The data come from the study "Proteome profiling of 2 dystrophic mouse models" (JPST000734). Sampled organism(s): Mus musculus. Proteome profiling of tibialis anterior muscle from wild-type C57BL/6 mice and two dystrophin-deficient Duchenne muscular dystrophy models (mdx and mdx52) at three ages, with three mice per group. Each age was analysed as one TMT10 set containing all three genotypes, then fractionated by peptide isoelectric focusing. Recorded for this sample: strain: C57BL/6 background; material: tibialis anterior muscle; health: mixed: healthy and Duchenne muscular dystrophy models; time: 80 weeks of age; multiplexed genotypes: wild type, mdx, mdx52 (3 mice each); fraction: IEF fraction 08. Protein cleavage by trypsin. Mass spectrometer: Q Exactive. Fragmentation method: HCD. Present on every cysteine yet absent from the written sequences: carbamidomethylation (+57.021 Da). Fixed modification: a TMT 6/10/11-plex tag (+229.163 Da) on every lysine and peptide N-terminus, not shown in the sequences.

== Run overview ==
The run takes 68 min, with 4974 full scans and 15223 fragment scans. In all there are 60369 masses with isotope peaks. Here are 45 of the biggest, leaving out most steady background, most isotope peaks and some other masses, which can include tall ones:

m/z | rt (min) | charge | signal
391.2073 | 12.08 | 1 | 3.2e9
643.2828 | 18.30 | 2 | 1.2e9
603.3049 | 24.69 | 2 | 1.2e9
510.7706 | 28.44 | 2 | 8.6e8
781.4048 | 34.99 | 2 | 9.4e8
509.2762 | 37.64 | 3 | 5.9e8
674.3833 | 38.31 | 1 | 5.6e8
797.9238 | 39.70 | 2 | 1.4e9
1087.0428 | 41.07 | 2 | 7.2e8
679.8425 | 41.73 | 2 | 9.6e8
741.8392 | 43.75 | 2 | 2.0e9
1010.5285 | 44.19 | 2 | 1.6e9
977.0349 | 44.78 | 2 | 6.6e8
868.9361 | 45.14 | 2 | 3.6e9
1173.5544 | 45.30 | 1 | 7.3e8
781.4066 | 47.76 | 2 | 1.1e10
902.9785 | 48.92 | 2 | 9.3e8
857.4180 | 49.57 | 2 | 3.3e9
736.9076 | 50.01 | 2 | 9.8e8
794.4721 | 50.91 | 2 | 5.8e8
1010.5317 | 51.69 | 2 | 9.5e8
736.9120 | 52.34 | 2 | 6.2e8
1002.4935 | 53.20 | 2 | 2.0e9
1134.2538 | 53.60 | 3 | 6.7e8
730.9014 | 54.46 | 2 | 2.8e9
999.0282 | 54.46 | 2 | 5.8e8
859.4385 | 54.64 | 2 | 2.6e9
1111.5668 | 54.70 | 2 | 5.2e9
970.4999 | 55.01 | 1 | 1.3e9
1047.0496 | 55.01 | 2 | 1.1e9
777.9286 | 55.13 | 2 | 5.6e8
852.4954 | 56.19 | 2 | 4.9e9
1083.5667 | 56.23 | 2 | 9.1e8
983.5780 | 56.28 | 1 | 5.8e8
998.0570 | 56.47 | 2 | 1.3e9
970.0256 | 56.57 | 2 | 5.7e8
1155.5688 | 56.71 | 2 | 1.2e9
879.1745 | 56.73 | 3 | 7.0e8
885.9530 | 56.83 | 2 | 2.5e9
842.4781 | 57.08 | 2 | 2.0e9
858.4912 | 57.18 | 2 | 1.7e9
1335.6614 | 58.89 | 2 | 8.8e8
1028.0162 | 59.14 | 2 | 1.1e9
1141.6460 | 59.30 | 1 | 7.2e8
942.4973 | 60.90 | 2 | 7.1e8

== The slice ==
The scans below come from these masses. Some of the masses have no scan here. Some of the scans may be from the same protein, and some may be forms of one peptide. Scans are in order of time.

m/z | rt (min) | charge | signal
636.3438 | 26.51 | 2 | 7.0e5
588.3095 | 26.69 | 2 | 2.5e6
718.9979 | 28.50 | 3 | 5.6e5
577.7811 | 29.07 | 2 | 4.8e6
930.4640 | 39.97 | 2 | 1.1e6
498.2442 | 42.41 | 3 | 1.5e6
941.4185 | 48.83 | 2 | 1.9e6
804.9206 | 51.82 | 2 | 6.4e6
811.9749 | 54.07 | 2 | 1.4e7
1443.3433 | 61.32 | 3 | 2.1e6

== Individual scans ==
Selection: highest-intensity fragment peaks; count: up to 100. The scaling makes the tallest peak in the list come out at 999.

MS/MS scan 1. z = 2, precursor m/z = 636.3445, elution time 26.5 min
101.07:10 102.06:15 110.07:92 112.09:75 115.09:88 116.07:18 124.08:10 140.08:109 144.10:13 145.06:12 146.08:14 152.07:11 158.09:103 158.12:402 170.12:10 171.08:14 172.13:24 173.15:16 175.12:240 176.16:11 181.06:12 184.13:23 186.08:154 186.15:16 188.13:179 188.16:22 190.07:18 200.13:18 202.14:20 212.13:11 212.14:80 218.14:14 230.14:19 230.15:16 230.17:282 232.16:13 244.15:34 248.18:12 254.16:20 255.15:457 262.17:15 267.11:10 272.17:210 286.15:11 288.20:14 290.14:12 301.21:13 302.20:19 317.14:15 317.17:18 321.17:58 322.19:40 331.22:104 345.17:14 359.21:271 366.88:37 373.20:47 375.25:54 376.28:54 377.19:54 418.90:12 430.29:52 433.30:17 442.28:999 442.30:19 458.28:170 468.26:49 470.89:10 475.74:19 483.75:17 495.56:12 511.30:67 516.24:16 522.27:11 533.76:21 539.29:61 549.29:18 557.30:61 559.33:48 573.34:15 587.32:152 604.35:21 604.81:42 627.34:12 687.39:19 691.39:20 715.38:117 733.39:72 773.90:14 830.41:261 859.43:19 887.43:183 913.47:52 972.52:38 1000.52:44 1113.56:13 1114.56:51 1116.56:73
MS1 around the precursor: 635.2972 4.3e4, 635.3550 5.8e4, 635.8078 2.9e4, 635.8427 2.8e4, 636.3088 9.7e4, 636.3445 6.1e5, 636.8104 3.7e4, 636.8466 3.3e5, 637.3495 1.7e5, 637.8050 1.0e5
Leading candidate: EVEQN[Deamidated]GIPR
How sure: confident, 99%
From: Transmembrane and coiled-coil domains protein 1 (Tmcc1, Q69ZZ6)
Interpreted peaks: [(442.28, "y4"), (255.15, "y2-NH3"), (230.17, "whole tag"), (359.21, "b1"), (830.41, "b5"), (175.12, "y1"), (272.17, "y2"), (887.43, "b6"), (458.28, "b2"), (587.32, "b3"), (715.38, "b4"), (331.22, "a1"), (158.09, "y1-NH3"), (112.09, "immonium R-NH3"), (557.30, "y5"), (430.29, "a2"), (913.47, "y8"), (559.33, "a3"), (1000.52, "b7"), (972.52, "a7"), (254.16, "y2-H2O"), (687.39, "a4"), (859.43, "a6"), (102.06, "immonium E"), (627.34, "prec-H2O 2+"), (101.07, "immonium Q")]

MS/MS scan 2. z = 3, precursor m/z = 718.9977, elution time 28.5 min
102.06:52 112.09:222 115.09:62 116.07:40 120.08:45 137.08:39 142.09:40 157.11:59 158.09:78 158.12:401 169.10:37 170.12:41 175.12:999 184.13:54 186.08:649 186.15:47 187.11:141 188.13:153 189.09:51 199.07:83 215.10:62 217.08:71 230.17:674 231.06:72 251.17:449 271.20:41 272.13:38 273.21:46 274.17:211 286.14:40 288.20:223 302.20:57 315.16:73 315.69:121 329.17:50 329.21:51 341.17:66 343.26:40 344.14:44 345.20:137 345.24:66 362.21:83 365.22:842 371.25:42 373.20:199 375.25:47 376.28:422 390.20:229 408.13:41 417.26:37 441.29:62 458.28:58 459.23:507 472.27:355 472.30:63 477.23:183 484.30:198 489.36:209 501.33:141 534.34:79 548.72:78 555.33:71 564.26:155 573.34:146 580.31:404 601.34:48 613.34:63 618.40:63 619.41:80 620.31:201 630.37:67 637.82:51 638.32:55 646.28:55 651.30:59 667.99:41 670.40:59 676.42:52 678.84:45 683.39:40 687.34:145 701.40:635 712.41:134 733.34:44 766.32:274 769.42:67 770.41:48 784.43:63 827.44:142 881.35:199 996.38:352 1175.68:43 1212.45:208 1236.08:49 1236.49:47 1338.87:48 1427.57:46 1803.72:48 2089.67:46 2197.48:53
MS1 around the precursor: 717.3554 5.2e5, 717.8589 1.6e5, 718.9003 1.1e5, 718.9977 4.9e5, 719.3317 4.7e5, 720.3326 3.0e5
Leading candidate: CSSSDDDTDVDVEGLRR
How sure: confident, 99%
From: Pre-B-cell leukemia transcription factor-interacting protein 1 (Pbxip1, Q3TVI8)
Interpreted peaks: [(175.12, "y1"), (365.22, "y6 2+"), (230.17, "whole tag"), (251.17, "y4 2+"), (580.31, "y10 2+"), (472.27, "y8 2+"), (996.38, "b7"), (766.32, "b5"), (390.20, "b1"), (112.09, "immonium R-NH3"), (1212.45, "b9"), (881.35, "b6"), (484.30, "y4-NH3"), (477.23, "b2"), (564.26, "b3"), (827.44, "y7-NH3"), (187.11, "DV-CO internal"), (501.33, "y4"), (712.41, "y6-NH3"), (315.69, "y5 2+"), (362.21, "a1"), (199.07, "DT-H2O internal"), (158.09, "y1-NH3"), (231.06, "DD internal"), (217.08, "DT internal"), (630.37, "y5"), (613.34, "y5-NH3"), (215.10, "DV internal"), (651.30, "b4"), (157.11, "y1-H2O"), (638.32, "y11 2+ isotope"), (102.06, "immonium E"), (189.09, "DT-CO internal"), (637.82, "y11 2+"), (344.14, "DVE internal"), (286.14, "VEG internal")]

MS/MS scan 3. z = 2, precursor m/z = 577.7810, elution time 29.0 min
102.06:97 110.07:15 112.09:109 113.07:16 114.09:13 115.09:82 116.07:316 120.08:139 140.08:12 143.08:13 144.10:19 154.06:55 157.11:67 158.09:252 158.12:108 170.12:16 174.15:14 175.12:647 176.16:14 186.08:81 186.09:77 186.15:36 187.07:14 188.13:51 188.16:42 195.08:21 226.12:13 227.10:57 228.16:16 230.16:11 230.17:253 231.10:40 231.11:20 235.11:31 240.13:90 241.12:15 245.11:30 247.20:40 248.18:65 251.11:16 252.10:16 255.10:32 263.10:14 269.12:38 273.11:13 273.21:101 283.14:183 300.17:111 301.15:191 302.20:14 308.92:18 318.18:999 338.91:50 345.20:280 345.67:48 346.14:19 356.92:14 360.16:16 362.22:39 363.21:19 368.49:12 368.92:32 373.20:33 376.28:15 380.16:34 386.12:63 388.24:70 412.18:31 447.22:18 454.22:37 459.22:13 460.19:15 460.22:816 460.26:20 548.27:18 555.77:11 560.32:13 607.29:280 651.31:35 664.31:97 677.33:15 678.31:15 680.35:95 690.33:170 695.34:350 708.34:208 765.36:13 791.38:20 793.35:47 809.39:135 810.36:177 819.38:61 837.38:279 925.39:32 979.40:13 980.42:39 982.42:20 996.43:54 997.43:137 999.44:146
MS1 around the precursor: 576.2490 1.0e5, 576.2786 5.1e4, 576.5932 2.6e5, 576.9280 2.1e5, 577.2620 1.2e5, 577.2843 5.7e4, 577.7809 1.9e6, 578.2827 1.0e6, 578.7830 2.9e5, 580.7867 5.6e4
Leading candidate: DDFTEE[Methyl]R
How sure: fairly confident, 90%
From: Succinate dehydrogenase [ubiquinone] iron-sulfur subunit, mitochondrial (Sdhb, Q9CQA3)
Interpreted peaks: [(318.18, "y2"), (460.22, "b2"), (175.12, "y1"), (695.34, "y5"), (607.29, "b3"), (345.20, "b1"), (837.38, "b5"), (230.17, "whole tag"), (158.09, "y1-NH3"), (708.34, "b4"), (301.15, "y2-NH3"), (810.36, "y6"), (690.33, "b4-H2O"), (120.08, "immonium F"), (809.39, "a5"), (300.17, "y2-H2O"), (112.09, "immonium R-NH3"), (102.06, "immonium E"), (680.35, "a4"), (157.11, "y1-H2O"), (819.38, "b5-H2O"), (231.10, "TE internal"), (255.10, "EE[Methyl]-H2O internal"), (235.11, "DF-CO internal"), (245.11, "EE[Methyl]-CO internal"), (447.22, "y3"), (548.27, "y4"), (678.31, "y5-NH3"), (677.33, "y5-H2O"), (263.10, "DF internal"), (273.11, "EE[Methyl] internal")]

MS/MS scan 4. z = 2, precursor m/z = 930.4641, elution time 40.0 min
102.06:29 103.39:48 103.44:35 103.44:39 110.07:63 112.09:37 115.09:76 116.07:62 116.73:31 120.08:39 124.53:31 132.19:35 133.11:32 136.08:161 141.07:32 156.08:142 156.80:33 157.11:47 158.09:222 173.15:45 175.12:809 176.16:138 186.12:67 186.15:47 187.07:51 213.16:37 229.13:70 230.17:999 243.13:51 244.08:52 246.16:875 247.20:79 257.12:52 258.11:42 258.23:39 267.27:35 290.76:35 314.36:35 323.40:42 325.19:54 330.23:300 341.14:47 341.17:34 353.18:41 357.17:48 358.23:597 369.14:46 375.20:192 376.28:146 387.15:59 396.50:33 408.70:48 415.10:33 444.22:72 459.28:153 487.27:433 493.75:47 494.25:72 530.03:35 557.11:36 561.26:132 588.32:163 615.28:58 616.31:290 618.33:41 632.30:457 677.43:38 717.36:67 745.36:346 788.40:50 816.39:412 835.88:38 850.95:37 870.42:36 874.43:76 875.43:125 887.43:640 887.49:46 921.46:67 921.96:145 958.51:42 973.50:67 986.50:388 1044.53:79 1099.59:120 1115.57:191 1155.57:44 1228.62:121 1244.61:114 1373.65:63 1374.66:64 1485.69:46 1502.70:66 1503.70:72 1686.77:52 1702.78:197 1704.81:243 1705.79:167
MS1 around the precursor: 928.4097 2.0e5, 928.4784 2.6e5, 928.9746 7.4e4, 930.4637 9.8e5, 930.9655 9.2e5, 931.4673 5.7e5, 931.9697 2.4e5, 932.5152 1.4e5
Leading candidate: QEEEAAVLEAGEEAR
How sure: confident, 99%
From: Myosin-14 (Myh14, Q6URW6)
Interpreted peaks: [(230.17, "whole tag"), (246.16, "y2"), (175.12, "y1"), (887.43, "b6"), (358.23, "b1"), (632.30, "y6"), (487.27, "b2"), (816.39, "b5"), (986.50, "b7"), (745.36, "b4"), (330.23, "a1"), (616.31, "b3"), (158.09, "y1-NH3"), (375.20, "y3"), (1115.57, "y11"), (588.32, "a3"), (459.28, "a2"), (921.96, "prec-NH3 2+"), (561.26, "y5"), (1228.62, "b9"), (1099.59, "b8"), (1244.61, "y12"), (1044.53, "y10"), (874.43, "y8"), (1503.70, "y14 isotope"), (229.13, "y2-NH3"), (973.50, "y9"), (717.36, "a4"), (921.46, "prec-H2O 2+"), (1502.70, "y14"), (1374.66, "y13 isotope"), (1373.65, "y13"), (387.15, "EAGE internal"), (615.28, "y6-NH3"), (243.13, "LE internal"), (187.07, "GE internal"), (788.40, "a5"), (157.11, "y1-H2O"), (258.11, "EAG internal"), (958.51, "a7"), (112.09, "immonium R-NH3"), (213.16, "VL internal"), (102.06, "immonium E")]

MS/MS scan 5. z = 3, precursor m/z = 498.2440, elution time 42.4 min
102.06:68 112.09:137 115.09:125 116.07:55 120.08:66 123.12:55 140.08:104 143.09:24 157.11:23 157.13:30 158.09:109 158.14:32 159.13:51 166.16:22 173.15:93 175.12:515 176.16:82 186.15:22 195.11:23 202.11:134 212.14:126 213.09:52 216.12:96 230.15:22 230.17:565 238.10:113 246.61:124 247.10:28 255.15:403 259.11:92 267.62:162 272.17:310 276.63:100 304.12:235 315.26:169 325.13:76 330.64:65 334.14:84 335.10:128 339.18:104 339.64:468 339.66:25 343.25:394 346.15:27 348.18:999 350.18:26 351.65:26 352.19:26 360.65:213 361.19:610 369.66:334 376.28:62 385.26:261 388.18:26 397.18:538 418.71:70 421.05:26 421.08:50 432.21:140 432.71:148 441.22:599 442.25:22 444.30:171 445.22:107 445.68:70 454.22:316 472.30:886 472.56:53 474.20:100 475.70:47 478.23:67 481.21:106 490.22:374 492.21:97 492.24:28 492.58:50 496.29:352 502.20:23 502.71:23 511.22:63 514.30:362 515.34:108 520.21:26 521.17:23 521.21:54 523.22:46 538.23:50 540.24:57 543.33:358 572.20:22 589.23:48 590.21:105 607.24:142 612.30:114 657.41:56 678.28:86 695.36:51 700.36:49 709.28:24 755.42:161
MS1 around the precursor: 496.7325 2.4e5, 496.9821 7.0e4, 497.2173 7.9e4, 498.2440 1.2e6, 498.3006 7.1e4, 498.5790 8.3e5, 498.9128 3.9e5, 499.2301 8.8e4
Leading candidate: unknown

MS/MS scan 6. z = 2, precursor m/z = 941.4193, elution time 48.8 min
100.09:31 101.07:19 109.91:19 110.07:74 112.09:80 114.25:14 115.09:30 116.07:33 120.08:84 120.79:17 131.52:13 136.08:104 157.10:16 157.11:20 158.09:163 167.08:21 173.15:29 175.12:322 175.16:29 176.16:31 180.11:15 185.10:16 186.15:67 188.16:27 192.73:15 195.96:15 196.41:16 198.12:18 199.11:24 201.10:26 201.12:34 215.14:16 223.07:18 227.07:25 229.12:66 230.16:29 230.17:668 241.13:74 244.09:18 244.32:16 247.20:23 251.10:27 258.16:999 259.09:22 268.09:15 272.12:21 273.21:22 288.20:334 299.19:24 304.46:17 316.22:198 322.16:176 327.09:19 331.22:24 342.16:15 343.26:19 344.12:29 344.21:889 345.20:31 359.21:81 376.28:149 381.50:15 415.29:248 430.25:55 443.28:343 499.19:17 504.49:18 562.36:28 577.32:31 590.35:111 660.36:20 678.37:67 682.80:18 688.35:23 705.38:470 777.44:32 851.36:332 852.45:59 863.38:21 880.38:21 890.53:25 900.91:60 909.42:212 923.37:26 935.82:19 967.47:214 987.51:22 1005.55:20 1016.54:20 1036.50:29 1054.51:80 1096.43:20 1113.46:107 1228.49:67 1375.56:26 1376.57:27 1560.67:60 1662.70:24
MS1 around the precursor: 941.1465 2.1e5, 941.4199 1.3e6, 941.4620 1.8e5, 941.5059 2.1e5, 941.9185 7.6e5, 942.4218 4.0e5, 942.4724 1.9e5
Leading candidate: NVFDFDSYNNDM[Oxidation]R
How sure: confident, 99%
From: von Willebrand factor A domain-containing protein 8 (Vwa8, Q8CC88)
Interpreted peaks: [(258.16, "y2-CH4SO"), (344.21, "b1"), (230.17, "whole tag"), (705.38, "b4"), (443.28, "b2"), (851.36, "y7-CH4SO"), (175.12, "y1"), (415.29, "a2"), (967.47, "b6"), (909.42, "prec-CH4SO 2+"), (316.22, "a1"), (322.16, "y2"), (158.09, "y1-NH3"), (590.35, "b3"), (1113.46, "y9-CH4SO"), (136.08, "immonium Y"), (120.08, "immonium F"), (1054.51, "b7"), (112.09, "immonium R-NH3"), (1228.49, "y10-CH4SO"), (1560.67, "b11"), (852.45, "b5"), (1036.50, "b7-H2O"), (344.12, "NND internal"), (562.36, "a3"), (251.10, "SY internal"), (1376.57, "y11-CH4SO isotope"), (1375.56, "y11-CH4SO"), (688.35, "b4-NH3"), (157.11, "y1-H2O")]

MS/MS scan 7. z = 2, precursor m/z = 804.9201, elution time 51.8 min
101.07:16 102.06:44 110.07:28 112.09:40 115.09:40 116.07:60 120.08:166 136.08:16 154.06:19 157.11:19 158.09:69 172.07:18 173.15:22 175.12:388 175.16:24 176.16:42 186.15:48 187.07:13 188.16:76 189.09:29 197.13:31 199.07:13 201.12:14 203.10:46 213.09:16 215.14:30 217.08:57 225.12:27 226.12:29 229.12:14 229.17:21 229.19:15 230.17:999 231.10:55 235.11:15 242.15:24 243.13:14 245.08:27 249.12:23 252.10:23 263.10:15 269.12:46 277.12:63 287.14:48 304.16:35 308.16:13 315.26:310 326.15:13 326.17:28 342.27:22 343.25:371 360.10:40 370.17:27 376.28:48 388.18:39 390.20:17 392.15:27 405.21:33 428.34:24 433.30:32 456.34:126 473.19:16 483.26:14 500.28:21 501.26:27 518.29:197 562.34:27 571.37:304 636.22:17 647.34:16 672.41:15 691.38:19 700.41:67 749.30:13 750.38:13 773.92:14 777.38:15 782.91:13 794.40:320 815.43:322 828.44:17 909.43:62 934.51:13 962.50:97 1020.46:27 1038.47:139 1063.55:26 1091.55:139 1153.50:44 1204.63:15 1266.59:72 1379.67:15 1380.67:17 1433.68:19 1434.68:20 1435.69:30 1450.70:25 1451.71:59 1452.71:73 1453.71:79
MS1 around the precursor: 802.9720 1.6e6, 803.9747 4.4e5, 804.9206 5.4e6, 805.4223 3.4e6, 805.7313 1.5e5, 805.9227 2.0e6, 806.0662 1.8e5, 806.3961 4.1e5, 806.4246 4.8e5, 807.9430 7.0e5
Leading candidate: IIDEDFELTER
How sure: confident, 99%
From: Myosin light chain kinase, smooth muscle (Mylk, Q6PDN3)
Interpreted peaks: [(230.17, "whole tag"), (175.12, "y1"), (343.25, "b1"), (815.43, "b5"), (794.40, "y6"), (315.26, "a1"), (571.37, "b3"), (518.29, "y4"), (120.08, "immonium F"), (1091.55, "b7"), (1038.47, "y8"), (456.34, "b2"), (962.50, "b6"), (1266.59, "y10"), (158.09, "y1-NH3"), (700.41, "b4"), (277.12, "FE internal"), (909.43, "y7"), (217.08, "DE-CO internal"), (231.10, "TE internal"), (287.14, "y2-NH3"), (203.10, "TE-CO internal"), (1153.50, "y9"), (102.06, "immonium E"), (112.09, "immonium R-NH3"), (360.10, "DED internal"), (388.18, "y3-NH3"), (304.16, "y2"), (405.21, "y3"), (197.13, "LT-H2O internal"), (215.14, "LT internal"), (392.15, "EDF internal"), (1020.46, "y8-H2O"), (501.26, "y4-NH3"), (245.08, "DE internal"), (225.12, "EL-H2O internal"), (1063.55, "a7"), (428.34, "a2"), (249.12, "FE-CO internal"), (500.28, "y4-H2O"), (157.11, "y1-H2O"), (390.20, "FEL internal"), (647.34, "y5"), (213.09, "TE-H2O internal"), (473.19, "IDED internal"), (1204.63, "b8"), (672.41, "a4"), (263.10, "DF internal"), (777.38, "y6-NH3"), (235.11, "DF-CO internal"), (243.13, "EL internal"), (229.12, "ID internal"), (201.12, "ID-CO internal"), (934.51, "a6")]

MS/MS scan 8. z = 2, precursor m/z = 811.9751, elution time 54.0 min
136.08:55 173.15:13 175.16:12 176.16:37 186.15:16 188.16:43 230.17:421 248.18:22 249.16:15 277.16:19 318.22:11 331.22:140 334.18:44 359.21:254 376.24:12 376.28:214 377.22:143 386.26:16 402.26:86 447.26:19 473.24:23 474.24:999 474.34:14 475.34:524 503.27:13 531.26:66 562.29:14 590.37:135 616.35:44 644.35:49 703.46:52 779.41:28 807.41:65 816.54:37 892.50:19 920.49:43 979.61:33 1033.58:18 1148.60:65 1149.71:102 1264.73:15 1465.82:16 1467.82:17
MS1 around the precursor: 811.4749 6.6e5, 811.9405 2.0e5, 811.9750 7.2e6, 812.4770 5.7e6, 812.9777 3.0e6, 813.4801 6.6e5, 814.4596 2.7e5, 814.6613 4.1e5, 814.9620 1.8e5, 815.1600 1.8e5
Leading candidate: EN[Deamidated]GIYLIDVK
How sure: confident, 99%
From: Filamin-A (Flna, Q8BTM8)
Interpreted peaks: [(474.24, "b2"), (475.34, "y2"), (230.17, "whole tag"), (359.21, "b1"), (376.28, "y1"), (331.22, "a1"), (590.37, "y3"), (1149.71, "y8"), (531.26, "b3"), (807.41, "b5"), (1148.60, "b8"), (136.08, "immonium Y"), (703.46, "y4"), (644.35, "b4"), (334.18, "GIY internal"), (616.35, "a4"), (920.49, "b6"), (816.54, "y5"), (979.61, "y6"), (779.41, "a5"), (447.26, "GIYL internal"), (277.16, "IY internal"), (892.50, "a6"), (1033.58, "b7"), (249.16, "IY-CO internal"), (1264.73, "y9"), (503.27, "a3")]

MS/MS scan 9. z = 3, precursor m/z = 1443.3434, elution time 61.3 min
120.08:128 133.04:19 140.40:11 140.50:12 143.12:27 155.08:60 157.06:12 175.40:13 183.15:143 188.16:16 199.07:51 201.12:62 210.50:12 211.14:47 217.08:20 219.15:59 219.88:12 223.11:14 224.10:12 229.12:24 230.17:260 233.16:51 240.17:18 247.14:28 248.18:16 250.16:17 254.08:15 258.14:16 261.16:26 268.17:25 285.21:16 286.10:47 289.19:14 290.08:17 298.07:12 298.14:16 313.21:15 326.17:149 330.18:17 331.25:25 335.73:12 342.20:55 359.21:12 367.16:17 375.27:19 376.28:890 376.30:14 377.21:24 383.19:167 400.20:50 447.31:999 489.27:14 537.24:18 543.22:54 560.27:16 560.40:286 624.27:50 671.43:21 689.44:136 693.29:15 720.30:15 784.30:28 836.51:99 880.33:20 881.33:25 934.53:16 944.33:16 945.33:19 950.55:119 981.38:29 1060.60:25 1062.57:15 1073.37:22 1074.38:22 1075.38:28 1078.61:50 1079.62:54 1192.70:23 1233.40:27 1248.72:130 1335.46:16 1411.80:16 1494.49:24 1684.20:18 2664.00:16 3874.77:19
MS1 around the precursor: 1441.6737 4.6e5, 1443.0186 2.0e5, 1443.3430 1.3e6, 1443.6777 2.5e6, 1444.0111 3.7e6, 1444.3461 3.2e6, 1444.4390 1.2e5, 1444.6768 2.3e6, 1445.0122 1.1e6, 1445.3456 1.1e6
Leading candidate: M[Oxidation]CSCCECTCGPIDILFVLDSSESIGLQNFEIAK
How sure: confident, 99%
From: Collagen alpha-1(VI) chain (Col6a1, Q04857)
Interpreted peaks: [(447.31, "y2"), (376.28, "y1"), (560.40, "y3"), (230.17, "whole tag"), (383.19, "GPID internal"), (326.17, "PID internal"), (183.15, "PI-CO internal"), (689.44, "y4"), (1248.72, "y9"), (120.08, "immonium F"), (950.55, "y6"), (836.51, "y5"), (201.12, "SI internal"), (155.08, "GP internal"), (219.15, "FV-CO internal"), (342.20, "IDI internal"), (1079.62, "y7 isotope"), (233.16, "LF-CO internal"), (199.07, "SE-H2O internal"), (1078.61, "y7"), (624.27, "b3"), (211.14, "PI internal"), (784.30, "b4"), (1075.38, "b6 2nd isotope"), (247.14, "FV internal"), (1233.40, "b7"), (261.16, "LF internal"), (268.17, "GPI internal"), (1060.60, "y7-H2O"), (1494.49, "b9"), (229.12, "ID internal"), (377.21, "b1"), (1074.38, "b6 isotope"), (1073.37, "b6"), (671.43, "y4-H2O"), (217.08, "SE internal"), (880.33, "b5-CH4SO"), (133.04, "immonium C(cam)"), (537.24, "b2"), (290.08, "CE internal"), (258.14, "SIG internal"), (944.33, "b5"), (560.27, "b3-CH4SO"), (720.30, "b4-CH4SO"), (489.27, "DILF internal")]

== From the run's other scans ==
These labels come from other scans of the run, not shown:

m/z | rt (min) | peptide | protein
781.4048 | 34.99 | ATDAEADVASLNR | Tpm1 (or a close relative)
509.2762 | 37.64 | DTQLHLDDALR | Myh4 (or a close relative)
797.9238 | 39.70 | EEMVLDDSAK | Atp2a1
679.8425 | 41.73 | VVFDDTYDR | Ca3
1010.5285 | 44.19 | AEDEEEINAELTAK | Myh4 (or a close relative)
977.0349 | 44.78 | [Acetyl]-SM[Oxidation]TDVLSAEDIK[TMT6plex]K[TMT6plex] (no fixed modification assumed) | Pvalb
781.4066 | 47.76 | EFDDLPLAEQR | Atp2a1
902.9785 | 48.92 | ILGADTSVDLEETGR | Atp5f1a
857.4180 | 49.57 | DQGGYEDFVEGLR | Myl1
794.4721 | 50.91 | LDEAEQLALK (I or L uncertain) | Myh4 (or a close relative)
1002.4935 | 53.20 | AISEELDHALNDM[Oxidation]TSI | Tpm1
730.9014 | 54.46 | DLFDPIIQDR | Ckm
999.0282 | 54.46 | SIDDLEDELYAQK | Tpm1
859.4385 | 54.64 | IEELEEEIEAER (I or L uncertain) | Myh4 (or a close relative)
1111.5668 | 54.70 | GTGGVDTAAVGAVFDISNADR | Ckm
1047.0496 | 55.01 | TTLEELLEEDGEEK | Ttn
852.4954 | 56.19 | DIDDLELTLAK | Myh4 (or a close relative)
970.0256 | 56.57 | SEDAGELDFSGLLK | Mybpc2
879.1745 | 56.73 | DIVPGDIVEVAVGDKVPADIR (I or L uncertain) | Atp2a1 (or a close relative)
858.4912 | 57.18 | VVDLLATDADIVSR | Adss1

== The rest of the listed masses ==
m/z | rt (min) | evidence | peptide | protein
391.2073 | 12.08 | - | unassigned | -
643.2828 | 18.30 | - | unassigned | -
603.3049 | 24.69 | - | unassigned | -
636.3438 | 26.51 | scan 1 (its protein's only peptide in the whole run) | EVEQN[Deamidated]GIPR | Tmcc1 (rests on one peptide)
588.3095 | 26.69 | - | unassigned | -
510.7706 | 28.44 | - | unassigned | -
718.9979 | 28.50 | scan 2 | CSSSDDDTDVDVEGLRR | Pbxip1
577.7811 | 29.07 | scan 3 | DDFTEE[Methyl]R | Sdhb
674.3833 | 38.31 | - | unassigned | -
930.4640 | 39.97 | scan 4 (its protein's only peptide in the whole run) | QEEEAAVLEAGEEAR | Myh14 (rests on one peptide)
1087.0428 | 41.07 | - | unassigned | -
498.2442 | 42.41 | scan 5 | unassigned | -
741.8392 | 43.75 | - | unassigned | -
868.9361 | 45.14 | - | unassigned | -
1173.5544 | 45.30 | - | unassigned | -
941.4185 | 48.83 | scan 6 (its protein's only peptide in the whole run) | NVFDFDSYNNDM[Oxidation]R | Vwa8 (rests on one peptide)
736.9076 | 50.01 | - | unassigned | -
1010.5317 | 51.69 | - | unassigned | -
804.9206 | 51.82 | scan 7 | IIDEDFELTER | Mylk
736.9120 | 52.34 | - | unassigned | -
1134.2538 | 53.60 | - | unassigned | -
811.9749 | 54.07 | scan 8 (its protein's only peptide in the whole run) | EN[Deamidated]GIYLIDVK | Flna (rests on one peptide)
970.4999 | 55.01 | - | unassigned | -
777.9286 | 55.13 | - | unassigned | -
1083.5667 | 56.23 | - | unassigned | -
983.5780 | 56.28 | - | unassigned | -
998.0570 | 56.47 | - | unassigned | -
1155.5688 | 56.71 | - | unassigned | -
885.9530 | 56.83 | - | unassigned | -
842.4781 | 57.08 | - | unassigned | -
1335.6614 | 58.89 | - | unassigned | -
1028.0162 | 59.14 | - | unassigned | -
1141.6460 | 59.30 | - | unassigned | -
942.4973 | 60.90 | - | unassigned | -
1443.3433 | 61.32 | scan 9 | M[Oxidation]CSCCECTCGPIDILFVLDSSESIGLQNFEIAK | Col6a1